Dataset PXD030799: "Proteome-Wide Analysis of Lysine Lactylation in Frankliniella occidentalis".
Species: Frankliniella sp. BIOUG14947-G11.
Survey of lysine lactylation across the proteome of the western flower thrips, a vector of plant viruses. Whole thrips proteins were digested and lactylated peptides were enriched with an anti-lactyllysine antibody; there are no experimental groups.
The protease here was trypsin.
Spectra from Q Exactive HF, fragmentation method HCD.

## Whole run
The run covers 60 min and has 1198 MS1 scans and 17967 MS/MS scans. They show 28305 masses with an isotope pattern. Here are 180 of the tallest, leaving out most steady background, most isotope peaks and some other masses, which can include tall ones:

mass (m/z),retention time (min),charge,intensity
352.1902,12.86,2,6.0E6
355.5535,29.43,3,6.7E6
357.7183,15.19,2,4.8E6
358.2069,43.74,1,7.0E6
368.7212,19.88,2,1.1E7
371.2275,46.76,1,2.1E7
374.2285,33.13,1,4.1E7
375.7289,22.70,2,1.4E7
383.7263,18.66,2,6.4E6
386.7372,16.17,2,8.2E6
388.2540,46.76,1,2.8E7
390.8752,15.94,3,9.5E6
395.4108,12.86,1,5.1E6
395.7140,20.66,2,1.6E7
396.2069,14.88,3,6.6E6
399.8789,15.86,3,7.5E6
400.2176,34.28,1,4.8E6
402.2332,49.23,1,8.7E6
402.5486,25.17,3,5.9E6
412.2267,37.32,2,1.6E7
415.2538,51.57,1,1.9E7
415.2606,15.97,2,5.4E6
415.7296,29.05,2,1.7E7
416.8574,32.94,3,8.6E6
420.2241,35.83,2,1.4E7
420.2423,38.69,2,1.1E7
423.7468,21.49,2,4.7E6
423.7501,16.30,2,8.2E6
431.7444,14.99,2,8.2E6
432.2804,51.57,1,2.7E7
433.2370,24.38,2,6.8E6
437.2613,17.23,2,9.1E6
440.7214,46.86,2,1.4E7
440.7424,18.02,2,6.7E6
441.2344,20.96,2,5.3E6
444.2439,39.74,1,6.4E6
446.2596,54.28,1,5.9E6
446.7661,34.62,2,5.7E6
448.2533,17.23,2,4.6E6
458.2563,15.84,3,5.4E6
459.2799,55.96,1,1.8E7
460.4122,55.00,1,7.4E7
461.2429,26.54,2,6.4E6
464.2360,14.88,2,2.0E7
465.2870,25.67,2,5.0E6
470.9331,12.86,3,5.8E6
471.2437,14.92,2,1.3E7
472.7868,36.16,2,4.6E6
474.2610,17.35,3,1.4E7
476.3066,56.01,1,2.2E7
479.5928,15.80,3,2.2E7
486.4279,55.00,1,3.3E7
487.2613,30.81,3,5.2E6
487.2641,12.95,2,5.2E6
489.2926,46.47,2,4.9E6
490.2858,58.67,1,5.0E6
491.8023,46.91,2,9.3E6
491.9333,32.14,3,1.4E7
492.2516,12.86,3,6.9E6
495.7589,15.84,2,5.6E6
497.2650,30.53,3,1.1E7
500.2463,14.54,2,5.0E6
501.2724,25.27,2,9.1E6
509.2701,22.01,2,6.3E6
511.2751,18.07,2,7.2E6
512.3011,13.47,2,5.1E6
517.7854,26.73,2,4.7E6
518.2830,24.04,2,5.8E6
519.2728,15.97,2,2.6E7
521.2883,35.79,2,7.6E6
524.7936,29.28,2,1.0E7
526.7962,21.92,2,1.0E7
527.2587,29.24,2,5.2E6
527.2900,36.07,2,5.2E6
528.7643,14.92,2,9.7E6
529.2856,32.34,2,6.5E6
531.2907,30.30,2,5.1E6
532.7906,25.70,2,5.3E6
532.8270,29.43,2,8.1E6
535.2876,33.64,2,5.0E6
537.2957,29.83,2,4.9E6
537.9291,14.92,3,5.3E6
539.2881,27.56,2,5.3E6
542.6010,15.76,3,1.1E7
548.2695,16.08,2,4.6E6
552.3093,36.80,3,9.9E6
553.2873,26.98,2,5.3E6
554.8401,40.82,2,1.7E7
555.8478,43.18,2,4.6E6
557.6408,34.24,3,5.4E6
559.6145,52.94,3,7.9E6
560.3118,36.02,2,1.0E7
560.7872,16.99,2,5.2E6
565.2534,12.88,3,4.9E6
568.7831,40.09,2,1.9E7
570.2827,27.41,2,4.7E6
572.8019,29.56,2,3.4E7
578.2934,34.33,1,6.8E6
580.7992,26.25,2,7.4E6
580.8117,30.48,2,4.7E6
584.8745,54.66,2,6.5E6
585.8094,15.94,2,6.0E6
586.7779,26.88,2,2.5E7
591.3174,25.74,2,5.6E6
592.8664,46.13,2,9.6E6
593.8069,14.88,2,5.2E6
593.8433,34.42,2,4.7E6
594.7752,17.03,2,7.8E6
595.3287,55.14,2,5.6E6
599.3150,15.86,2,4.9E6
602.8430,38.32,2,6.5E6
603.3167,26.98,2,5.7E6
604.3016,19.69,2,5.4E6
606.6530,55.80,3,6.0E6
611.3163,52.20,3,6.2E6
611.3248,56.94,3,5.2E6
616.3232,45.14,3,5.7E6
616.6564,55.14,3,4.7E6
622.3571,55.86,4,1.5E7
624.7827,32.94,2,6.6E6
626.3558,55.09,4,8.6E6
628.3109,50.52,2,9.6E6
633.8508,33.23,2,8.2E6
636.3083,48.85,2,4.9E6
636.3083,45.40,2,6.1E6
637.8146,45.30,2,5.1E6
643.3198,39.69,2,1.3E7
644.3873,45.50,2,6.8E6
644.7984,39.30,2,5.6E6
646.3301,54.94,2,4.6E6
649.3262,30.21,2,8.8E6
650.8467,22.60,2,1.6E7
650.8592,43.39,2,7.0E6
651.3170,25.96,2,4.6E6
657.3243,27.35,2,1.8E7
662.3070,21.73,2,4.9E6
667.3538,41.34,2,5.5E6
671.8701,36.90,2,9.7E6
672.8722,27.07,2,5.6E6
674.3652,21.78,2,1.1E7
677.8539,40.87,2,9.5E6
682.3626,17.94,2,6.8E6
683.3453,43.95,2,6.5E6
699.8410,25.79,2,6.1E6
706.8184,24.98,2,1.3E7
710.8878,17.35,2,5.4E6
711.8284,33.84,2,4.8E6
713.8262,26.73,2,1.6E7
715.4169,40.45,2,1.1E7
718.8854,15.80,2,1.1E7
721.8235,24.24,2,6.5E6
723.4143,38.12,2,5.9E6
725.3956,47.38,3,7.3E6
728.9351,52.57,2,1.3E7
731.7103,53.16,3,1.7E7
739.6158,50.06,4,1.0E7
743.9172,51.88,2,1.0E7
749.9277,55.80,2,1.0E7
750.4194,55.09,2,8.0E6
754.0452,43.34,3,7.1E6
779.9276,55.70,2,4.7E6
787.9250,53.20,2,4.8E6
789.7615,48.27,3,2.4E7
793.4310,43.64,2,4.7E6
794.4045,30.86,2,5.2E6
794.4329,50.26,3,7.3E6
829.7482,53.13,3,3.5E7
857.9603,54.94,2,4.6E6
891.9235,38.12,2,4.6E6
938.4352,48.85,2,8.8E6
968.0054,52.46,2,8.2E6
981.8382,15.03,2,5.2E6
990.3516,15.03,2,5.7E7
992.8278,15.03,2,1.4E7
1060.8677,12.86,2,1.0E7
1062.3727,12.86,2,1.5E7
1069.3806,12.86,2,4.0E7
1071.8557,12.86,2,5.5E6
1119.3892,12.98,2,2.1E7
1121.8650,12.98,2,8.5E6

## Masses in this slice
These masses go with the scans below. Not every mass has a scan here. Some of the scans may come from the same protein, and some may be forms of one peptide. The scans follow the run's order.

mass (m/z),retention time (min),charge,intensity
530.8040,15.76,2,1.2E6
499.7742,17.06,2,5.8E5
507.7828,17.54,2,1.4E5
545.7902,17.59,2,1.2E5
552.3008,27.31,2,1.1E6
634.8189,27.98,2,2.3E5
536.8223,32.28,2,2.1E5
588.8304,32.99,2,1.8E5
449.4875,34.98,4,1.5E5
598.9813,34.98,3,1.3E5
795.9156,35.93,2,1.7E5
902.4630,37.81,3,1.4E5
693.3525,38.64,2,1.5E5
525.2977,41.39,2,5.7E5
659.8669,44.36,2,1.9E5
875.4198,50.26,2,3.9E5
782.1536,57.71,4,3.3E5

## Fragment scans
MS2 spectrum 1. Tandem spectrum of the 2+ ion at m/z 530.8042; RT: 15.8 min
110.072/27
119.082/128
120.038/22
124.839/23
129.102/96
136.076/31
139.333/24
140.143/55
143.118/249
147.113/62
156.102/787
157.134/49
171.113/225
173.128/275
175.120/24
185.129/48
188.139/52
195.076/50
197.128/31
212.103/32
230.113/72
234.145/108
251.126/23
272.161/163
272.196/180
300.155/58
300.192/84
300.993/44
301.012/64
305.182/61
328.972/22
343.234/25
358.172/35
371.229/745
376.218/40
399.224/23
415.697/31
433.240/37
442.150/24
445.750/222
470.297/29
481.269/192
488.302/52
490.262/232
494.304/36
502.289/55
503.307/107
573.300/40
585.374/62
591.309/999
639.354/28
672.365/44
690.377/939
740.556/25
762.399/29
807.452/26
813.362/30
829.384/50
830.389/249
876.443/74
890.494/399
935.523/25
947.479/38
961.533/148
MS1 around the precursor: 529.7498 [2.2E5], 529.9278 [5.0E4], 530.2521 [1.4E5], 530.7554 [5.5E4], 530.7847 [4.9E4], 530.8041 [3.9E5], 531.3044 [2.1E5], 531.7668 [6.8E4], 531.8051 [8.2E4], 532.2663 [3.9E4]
Marked peaks: y1 +K at 147.113 | y2 +S at 234.145 | y3 +A at 305.182 | y4 +A at 376.218 | y5 +G at 433.240 | y6 +G at 490.262 | y7 +T at 591.309 | y8 +V at 690.377 | y9 +K[Lactyl] at 890.494 | y9 2+ at 445.750 | y10 +A at 961.533 | y10 2+ at 481.269 | b2 +VA at 171.113 | b3 +K[Lactyl] at 371.229 | b4 +V at 470.297 | y1-H2O at 129.102 | y7-H2O at 573.300 | y8-H2O at 672.365 | a2 at 143.118 | a3 at 343.234 | int AAS-H2O at 212.103 | int AAS at 230.113 | int AK[Lactyl] at 272.161 | int K[Lactyl]V-CO at 272.196 | int K[Lactyl]V at 300.192
Ranking: {"VAK[Lactyl]VTGGAASK": 0.90}

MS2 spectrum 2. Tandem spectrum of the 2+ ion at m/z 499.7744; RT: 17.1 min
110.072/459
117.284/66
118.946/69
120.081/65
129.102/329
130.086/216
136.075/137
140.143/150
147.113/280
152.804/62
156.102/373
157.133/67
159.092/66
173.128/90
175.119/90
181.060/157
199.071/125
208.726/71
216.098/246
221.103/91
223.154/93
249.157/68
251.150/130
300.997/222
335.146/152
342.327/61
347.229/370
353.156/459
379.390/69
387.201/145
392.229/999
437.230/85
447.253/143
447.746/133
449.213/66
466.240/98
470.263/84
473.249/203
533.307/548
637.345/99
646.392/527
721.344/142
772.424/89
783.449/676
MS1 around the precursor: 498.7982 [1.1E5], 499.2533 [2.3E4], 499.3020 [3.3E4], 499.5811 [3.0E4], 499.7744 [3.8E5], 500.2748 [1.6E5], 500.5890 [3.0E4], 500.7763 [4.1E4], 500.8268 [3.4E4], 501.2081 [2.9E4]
Marked peaks: y1 +K at 147.113 | y2 +K[Lactyl] at 347.229 | y3 +W at 533.307 | y4 +L at 646.392 | y5 +H at 783.449 | y5 2+ at 392.229 | b2 +SQ at 216.098 | b3 +H at 353.156 | b4 +L at 466.240 | y1-H2O at 129.102 | y1-NH3 at 130.086 | y6-NH3 2+ at 447.746 | b2-NH3 at 199.071 | b3-H2O at 335.146 | b4-NH3 at 449.213 | int HL-CO at 223.154 | int HL at 251.150 | int WK[Lactyl] at 387.201 | int HLW at 437.230 | int HLWK[Lactyl] at 637.345 | imm. H at 110.072 | imm. W at 159.092
Ranking: {"SQHLWK[Lactyl]K": 0.90}

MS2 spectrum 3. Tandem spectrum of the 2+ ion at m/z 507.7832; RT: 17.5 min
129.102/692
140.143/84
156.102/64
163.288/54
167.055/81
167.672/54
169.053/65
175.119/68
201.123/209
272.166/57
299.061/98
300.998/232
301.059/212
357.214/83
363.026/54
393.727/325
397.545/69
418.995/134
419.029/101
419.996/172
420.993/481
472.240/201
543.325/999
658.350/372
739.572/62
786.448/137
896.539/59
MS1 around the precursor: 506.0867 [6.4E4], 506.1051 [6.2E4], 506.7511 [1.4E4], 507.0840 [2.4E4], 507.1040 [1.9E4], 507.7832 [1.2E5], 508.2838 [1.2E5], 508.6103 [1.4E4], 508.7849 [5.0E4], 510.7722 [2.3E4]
Marked peaks: y1 +R at 175.119 | y4 +PAK[Lactyl] at 543.325 | y4 2+ at 272.166 | y5 +D at 658.350 | y6 +K at 786.448 | y6 2+ at 393.727 | b3 +DLK at 357.214 | b4 +D at 472.240 | a2 at 201.123
Ranking: {"DLKDPAK[Lactyl]R": 0.85}

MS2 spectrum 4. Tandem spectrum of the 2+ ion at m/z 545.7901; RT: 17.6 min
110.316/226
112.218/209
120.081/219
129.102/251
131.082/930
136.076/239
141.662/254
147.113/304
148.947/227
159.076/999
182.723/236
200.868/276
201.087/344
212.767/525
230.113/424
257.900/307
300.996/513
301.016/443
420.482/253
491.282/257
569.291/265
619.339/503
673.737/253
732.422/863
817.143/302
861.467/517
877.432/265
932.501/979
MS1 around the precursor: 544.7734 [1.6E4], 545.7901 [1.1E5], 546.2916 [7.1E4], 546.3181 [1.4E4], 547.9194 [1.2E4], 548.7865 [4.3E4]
Marked peaks: y1 +K at 147.113 | y5 at 491.282 | y6 +Q at 619.339 | y7 +L at 732.422 | y8 +E at 861.467 | y9 +A at 932.501 | b2 +SA at 159.076 | b3 +A at 230.113 | y1-H2O at 129.102 | a2 at 131.082 | int AE at 201.087
Ranking: {"SAAELQTAATK": 0.99}

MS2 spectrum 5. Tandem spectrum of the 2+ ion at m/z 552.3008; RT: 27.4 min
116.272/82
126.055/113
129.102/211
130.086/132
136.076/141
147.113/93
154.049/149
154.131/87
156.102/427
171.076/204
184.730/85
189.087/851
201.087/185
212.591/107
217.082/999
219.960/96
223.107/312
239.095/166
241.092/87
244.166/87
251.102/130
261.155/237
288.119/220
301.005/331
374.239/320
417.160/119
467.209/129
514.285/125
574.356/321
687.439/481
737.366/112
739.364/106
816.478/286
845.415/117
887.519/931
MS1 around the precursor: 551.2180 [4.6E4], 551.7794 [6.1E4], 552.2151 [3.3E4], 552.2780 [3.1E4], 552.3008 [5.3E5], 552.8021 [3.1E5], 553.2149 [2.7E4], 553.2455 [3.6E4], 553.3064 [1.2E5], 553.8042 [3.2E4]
Marked peaks: y1 +K at 147.113 | y2 +N at 261.155 | y3 +I at 374.239 | y4 +K[Lactyl] at 574.356 | y5 +L at 687.439 | y6 +E at 816.478 | y7 +A at 887.519 | b2 +SE at 217.082 | b3 +A at 288.119 | b4 +E at 417.160 | y1-H2O at 129.102 | y1-NH3 at 130.086 | a2 at 189.087 | int EA at 201.087 | int AELK[Lactyl] at 514.285
Ranking: {"SEAELK[Lactyl]INK": 0.90}

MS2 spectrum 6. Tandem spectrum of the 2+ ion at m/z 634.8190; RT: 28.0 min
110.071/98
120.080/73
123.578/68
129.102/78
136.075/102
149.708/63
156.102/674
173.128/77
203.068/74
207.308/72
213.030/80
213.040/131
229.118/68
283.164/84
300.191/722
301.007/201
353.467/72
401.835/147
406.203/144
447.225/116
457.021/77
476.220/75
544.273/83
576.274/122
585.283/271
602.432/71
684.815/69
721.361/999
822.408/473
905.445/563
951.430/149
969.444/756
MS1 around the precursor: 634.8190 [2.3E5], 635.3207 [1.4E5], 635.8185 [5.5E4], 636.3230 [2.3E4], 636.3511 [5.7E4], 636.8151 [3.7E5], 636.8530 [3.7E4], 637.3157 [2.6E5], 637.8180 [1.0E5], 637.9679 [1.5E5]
Marked peaks: y4 at 406.203 | y7 +PAF at 721.361 | y8 +T at 822.408 | y9 +M[Oxidation] at 969.444 | y10 2+ +K[Lactyl] at 585.283 | b2 +VK[Lactyl] at 300.191 | b3 +M[Oxidation] at 447.225 | y9-CH4SO at 905.445 | y9-H2O at 951.430 | y9-H2O 2+ at 476.220 | y10-H2O 2+ at 576.274 | b2-NH3 at 283.164 | imm. F at 120.080
Ranking: {"VK[Lactyl]M[Oxidation]TPAFSSGR": 0.90}

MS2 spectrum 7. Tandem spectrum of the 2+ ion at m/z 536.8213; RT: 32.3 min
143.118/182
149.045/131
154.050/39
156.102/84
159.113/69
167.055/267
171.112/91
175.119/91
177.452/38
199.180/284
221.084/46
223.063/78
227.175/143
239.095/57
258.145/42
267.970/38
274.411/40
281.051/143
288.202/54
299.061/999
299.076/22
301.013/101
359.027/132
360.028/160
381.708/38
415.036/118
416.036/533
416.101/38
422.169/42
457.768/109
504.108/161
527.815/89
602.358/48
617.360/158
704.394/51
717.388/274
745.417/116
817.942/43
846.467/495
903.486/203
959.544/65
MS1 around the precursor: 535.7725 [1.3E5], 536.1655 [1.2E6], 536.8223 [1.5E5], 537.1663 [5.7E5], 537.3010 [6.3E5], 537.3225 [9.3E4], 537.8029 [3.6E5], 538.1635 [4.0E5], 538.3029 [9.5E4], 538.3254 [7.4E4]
Marked peaks: y1 +R at 175.119 | y2 +I at 288.202 | y4 +K[Lactyl]E at 617.360 | y5 +Q at 745.417 | y6 +T at 846.467 | y7 +L at 959.544 | b2 +LL at 227.175 | a2 at 199.180 | p-H2O 2+ at 527.815
Ranking: {"LLTQK[Lactyl]EIR": 0.90}

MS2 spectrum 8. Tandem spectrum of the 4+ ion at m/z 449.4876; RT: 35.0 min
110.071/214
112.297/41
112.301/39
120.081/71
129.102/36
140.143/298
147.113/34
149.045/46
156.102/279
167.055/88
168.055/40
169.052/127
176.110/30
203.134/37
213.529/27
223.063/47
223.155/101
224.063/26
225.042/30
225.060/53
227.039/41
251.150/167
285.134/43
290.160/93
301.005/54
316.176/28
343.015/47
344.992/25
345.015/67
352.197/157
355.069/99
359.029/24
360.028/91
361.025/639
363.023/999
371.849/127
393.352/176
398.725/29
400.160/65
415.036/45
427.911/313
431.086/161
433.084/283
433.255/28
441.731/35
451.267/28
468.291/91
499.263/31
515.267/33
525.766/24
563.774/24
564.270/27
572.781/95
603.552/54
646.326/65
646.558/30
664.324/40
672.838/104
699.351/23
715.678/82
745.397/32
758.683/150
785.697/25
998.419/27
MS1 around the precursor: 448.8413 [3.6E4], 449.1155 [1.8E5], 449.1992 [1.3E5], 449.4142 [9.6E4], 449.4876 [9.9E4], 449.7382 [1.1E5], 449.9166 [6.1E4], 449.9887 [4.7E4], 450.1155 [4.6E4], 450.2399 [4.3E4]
Marked peaks: y1 +K at 147.113 | y4 +TNH at 499.263 | y5 +F at 646.326 | y6 +V at 745.397 | y7 2+ +H at 441.731 | y8 2+ +F at 515.267 | y9 2+ +D at 572.781 | y10 2+ +K[Lactyl] at 672.838 | b2 +HI at 251.150 | b3 +T at 352.197 | b4 +V at 451.267 | b8 2+ at 525.766 | y1-H2O at 129.102 | y9-H2O 2+ at 563.774 | y9-NH3 2+ at 564.270 | y10-NH3 2+ at 664.324 | b4-H2O at 433.255 | a2 at 223.155 | int DFH at 400.160 | imm. H at 110.071 | imm. F at 120.081
Ranking: {"HITVK[Lactyl]DFHVFTNHK": 0.90}

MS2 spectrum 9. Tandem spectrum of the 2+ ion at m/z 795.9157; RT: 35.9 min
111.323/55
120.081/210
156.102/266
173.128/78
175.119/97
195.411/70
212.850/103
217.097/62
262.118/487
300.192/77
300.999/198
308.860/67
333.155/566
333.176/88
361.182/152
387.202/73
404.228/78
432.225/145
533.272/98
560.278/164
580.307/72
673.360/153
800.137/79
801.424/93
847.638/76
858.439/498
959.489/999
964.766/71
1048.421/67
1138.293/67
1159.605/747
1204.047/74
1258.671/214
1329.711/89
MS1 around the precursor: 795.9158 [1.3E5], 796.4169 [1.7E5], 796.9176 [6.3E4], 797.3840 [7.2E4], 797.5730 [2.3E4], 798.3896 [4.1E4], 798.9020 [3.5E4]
Marked peaks: y1 +R at 175.119 | y3 +GE at 361.182 | y5 +AQ at 560.278 | y6 +L at 673.360 | y7 +Q at 801.424 | y8 +G at 858.439 | y9 +T at 959.489 | y10 +K[Lactyl] at 1159.605 | y10 2+ at 580.307 | y11 +V at 1258.671 | y12 +A at 1329.711 | b2 +FN at 262.118 | b3 +A at 333.155 | b4 +V at 432.225 | a4 at 404.228 | int VK[Lactyl] at 300.192 | imm. F at 120.081
Ranking: {"FNAVK[Lactyl]TGQLAQGER": 0.90}

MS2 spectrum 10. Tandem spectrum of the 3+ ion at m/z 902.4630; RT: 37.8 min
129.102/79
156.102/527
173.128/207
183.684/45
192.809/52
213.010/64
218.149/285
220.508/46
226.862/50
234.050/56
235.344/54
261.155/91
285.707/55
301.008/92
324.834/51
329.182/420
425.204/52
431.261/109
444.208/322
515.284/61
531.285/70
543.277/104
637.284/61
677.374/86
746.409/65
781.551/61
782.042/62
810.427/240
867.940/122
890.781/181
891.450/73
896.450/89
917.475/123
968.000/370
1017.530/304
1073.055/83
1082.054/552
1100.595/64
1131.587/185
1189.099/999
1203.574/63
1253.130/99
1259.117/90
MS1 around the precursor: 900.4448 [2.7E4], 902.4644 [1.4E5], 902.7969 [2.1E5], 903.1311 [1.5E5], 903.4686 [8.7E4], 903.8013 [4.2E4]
Marked peaks: y2 +NK at 261.155 | y4 +GL at 431.261 | y10 at 1100.595 | y12 2+ +PR at 677.374 | y14 2+ +EH at 810.427 | y15 2+ +D at 867.940 | y16 2+ +V at 917.475 | y17 2+ +T at 968.000 | y18 2+ +V at 1017.530 | y19 2+ +E at 1082.054 | y20 2+ +V at 1131.587 | y21 2+ +D at 1189.099 | y22 2+ +Q at 1253.130 | b2 +K[Lactyl]Q at 329.182 | b3 +D at 444.208 | b4 +V at 543.277 | y1-H2O at 129.102 | y19-H2O 2+ at 1073.055 | a1 at 173.128 | a4 at 515.284 | p-H2O 3+ at 896.450
Ranking: {"K[Lactyl]QDVEVTVDEHPRPQTTLEGLNK": 0.90}

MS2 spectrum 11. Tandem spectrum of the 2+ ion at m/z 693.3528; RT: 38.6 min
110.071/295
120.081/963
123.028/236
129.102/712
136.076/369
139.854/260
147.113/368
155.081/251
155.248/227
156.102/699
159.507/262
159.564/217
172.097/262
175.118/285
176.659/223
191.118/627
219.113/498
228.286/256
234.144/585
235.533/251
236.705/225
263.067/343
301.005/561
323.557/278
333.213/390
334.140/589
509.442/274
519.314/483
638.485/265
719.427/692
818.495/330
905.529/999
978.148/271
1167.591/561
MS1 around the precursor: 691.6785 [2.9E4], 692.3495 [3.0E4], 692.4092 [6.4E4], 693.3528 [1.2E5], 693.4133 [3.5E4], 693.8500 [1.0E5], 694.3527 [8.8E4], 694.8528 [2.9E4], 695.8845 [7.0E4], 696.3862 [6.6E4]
Marked peaks: y1 +K at 147.113 | y2 +S at 234.144 | y3 +V at 333.213 | y5 +SV at 519.314 | y6 +K[Lactyl] at 719.427 | y7 +V at 818.495 | y8 +S at 905.529 | y10 +DM[Oxidation] at 1167.591 | b2 +FA at 219.113 | b3 +D at 334.140 | y1-H2O at 129.102 | a2 at 191.118 | int DM[Oxidation] at 263.067 | imm. F at 120.081
Ranking: {"FADM[Oxidation]SVK[Lactyl]SVVSK": 0.90}

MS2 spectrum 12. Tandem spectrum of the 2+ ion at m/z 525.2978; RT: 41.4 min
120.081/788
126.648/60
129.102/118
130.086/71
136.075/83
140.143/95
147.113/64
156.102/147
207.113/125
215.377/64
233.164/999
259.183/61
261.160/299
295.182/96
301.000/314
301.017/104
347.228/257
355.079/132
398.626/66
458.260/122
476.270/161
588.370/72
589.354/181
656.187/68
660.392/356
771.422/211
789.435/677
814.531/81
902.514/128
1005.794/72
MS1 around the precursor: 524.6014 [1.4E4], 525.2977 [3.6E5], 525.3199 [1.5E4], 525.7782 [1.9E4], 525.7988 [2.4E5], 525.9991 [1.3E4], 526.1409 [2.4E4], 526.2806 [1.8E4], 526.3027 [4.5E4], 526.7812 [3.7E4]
Marked peaks: y1 +K at 147.113 | y2 +K[Lactyl] at 347.228 | y3 +E at 476.270 | y4 +I at 589.354 | y4 2+ at 295.182 | y5 +A at 660.392 | y6 +E at 789.435 | y7 +L at 902.514 | b2 +FL at 261.160 | y1-H2O at 129.102 | y1-NH3 at 130.086 | y3-H2O at 458.260 | y6-H2O at 771.422 | a2 at 233.164 | imm. F at 120.081
Ranking: {"FLEAIEK[Lactyl]K": 0.90}

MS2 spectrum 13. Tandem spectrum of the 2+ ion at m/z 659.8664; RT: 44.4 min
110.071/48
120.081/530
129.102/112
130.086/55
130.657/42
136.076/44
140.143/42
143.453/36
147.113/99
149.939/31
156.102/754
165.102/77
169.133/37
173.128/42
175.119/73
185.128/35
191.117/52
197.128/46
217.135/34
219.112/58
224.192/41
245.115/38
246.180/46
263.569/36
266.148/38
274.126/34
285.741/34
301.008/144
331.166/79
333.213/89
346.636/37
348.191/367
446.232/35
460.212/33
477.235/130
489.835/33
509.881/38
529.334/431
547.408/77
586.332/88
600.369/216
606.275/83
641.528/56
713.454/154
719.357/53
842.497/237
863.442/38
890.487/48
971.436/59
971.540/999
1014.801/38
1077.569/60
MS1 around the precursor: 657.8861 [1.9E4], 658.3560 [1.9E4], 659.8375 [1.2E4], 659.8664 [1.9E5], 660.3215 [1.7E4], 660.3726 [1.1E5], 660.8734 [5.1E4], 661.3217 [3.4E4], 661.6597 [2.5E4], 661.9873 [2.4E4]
Marked peaks: y1 +K at 147.113 | y2 +V at 246.180 | y3 +S at 333.213 | y5 +PV at 529.334 | y6 +A at 600.369 | y7 +L at 713.454 | y8 +E at 842.497 | y9 +E at 971.540 | y10 2+ +K[Lactyl] at 586.332 | b2 +FK[Lactyl] at 348.191 | b3 +E at 477.235 | b4 +E at 606.275 | b5 +L at 719.357 | y1-H2O at 129.102 | y1-NH3 at 130.086 | b2-NH3 at 331.166 | b3-NH3 at 460.212 | int PV-CO at 169.133 | int LA at 185.128 | int PV at 197.128 | imm. F at 120.081
Ranking: {"FK[Lactyl]EELAPVSVK": 0.90}

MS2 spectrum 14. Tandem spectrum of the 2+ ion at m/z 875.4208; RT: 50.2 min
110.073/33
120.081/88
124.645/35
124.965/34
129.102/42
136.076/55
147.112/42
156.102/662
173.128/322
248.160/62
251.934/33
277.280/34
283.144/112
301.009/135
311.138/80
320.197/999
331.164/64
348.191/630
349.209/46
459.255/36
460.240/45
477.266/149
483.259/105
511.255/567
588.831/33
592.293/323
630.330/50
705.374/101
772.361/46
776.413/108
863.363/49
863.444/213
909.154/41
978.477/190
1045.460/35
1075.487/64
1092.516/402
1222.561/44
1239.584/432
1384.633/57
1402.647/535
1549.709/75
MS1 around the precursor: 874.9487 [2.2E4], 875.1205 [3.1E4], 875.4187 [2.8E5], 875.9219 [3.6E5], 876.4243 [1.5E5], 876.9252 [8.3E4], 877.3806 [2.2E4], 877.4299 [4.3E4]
Marked peaks: y1 +K at 147.112 | y2 +T at 248.160 | y3 +T at 349.209 | y4 +Q at 477.266 | y5 +D at 592.293 | y6 +I at 705.374 | y7 +A at 776.413 | y8 +S at 863.444 | y9 +D at 978.477 | y10 +N at 1092.516 | y11 +F at 1239.584 | y12 +Y at 1402.647 | y13 +F at 1549.709 | b2 +K[Lactyl]F at 348.191 | b3 +Y at 511.255 | b5 +FN at 772.361 | b8 +DSA at 1045.460 | y1-H2O at 129.102 | y4-H2O at 459.255 | y4-NH3 at 460.240 | y10-NH3 at 1075.487 | y11-NH3 at 1222.561 | y12-H2O at 1384.633 | b2-NH3 at 331.164 | a1 at 173.128 | a2 at 320.197 | a3 at 483.259 | int FY-CO at 283.144 | int FY at 311.138 | imm. F at 120.081 | imm. Y at 136.076
Ranking: {"K[Lactyl]FYFNDSAIDQTTK": 0.90}

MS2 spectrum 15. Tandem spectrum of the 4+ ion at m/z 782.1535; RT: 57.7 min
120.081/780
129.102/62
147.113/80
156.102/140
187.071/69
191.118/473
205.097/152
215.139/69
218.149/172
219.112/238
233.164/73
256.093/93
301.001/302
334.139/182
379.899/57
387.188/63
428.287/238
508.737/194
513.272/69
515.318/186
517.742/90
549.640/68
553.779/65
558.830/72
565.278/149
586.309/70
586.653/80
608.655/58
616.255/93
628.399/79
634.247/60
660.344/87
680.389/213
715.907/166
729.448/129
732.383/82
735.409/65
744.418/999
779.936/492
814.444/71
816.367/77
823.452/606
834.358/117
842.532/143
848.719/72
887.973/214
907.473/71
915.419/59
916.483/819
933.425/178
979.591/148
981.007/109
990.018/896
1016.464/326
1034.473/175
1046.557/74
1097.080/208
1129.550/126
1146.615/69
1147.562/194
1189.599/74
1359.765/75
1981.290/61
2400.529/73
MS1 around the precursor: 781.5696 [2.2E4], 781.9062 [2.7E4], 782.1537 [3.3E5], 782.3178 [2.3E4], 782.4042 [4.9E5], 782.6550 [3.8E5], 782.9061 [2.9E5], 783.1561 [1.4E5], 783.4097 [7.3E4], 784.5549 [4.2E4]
Marked peaks: y1 +K at 147.113 | y2 +A at 218.149 | y4 +PL at 428.287 | y5 +S at 515.318 | y6 +I at 628.399 | y7 +T at 729.448 | y8 +L at 842.532 | y9 +H at 979.591 | y10 2+ +H at 558.830 | y13 +GSV at 1359.765 | y13 2+ at 680.389 | y14 2+ +A at 715.907 | y15 2+ +G at 744.418 | y16 2+ +A at 779.936 | y17 2+ +S at 823.452 | y18 2+ +E at 887.973 | y19 2+ +G at 916.483 | y20 2+ +F at 990.018 | y20 3+ at 660.344 | y21 2+ +I at 1046.557 | y22 2+ +T at 1097.080 | y23 2+ +V at 1146.615 | b2 +AF at 219.112 | b7 at 634.247 | b8 +K[Lactyl] at 834.358 | b9 +V at 933.425 | b10 +T at 1034.473 | b10 2+ at 517.742 | b11 +I at 1147.562 | y1-H2O at 129.102 | y15-H2O 2+ at 735.409 | y17-H2O 2+ at 814.444 | y19-H2O 2+ at 907.473 | y20-H2O 2+ at 981.007 | b9-H2O at 915.419 | b10-H2O at 1016.464 | b10-H2O 2+ at 508.737 | b11-H2O at 1129.550 | b11-H2O 2+ at 565.278 | a2 at 191.118 | int DA at 187.071 | int FG at 205.097 | int TI at 215.139 | int FGE at 334.139 | int ADK[Lactyl] at 387.188 | imm. F at 120.081
Ranking: {"AFGGDADK[Lactyl]VTIFGESAGAGSVHHLTISPLAK": 0.85}

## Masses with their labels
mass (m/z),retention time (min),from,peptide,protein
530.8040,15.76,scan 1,VAK[Lactyl]VTGGAASK,Large ribosomal subunit protein uL29 (A0A6J1THP8)
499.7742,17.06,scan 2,SQHLWK[Lactyl]K,"3-ketoacyl-CoA thiolase, mitochondrial (A0A6J1SEL8)"
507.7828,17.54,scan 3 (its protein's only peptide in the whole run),DLKDPAK[Lactyl]R,Large ribosomal subunit protein eL27 (A0A6J1SKE7) (rests on one peptide)
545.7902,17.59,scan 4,SAAELQTAATK,"3-ketoacyl-CoA thiolase, mitochondrial (A0A6J1SEL8)"
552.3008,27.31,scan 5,SEAELK[Lactyl]INK,Cytochrome P450 6k1 (A0A6J1TJ08)
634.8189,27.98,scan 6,VK[Lactyl]M[Oxidation]TPAFSSGR,Cytochrome P450 6k1 (A0A6J1TJ08)
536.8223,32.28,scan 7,LLTQK[Lactyl]EIR,Large ribosomal subunit protein uL29 (A0A6J1THP8)
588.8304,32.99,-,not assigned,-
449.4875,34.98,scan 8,HITVK[Lactyl]DFHVFTNHK,Cytochrome P450 6k1 (A0A6J1TJ08)
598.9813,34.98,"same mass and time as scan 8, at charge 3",HITVK[Lactyl]DFHVFTNHK,Cytochrome P450 6k1 (A0A6J1TJ08)
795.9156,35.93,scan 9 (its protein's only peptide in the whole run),FNAVK[Lactyl]TGQLAQGER,MARVEL domain-containing protein 1 (A0A6J1ST72) (rests on one peptide)
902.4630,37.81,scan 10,K[Lactyl]QDVEVTVDEHPRPQTTLEGLNK,"3-ketoacyl-CoA thiolase, mitochondrial (A0A6J1SEL8)"
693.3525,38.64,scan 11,FADM[Oxidation]SVK[Lactyl]SVVSK,Cytochrome P450 6k1 (A0A6J1TJ08)
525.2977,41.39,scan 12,FLEAIEK[Lactyl]K,Cytochrome P450 6k1 (A0A6J1TJ08)
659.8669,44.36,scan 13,FK[Lactyl]EELAPVSVK,"3-ketoacyl-CoA thiolase, mitochondrial (A0A6J1SEL8)"
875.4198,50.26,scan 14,K[Lactyl]FYFNDSAIDQTTK,Carboxylic ester hydrolase (A0A6J1SW47)
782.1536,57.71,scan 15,AFGGDADK[Lactyl]VTIFGESAGAGSVHHLTISPLAK,Carboxylic ester hydrolase (A0A6J1SW47)

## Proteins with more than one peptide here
- Scans 1 and 7: 2 peptides of Large ribosomal subunit protein uL29 (LOC113217370, A0A6J1THP8, Frankliniella occidentalis). These scans cover residues 33-43 and 102-109 of its 123 residues.
- Scans 2, 4, 10 and 13: 4 peptides of 3-ketoacyl-CoA thiolase, mitochondrial (LOC113207220, A0A6J1SEL8, Frankliniella occidentalis). These scans cover residues 29-39, 188-194, 201-211 and 214-236 of its 398 residues.
- Scans 5, 6, 8, 11 and 12: 5 peptides of Cytochrome P450 6k1 (LOC113217700, A0A6J1TJ08, Frankliniella occidentalis). These scans cover residues 94-107, 135-145, 160-167, 448-459 and 475-483 of its 502 residues.
- Scans 14 and 15: 2 peptides of Carboxylic ester hydrolase (LOC113211352, A0A6J1SW47, Frankliniella occidentalis). These scans cover residues 192-222 and 386-399 of its 561 residues.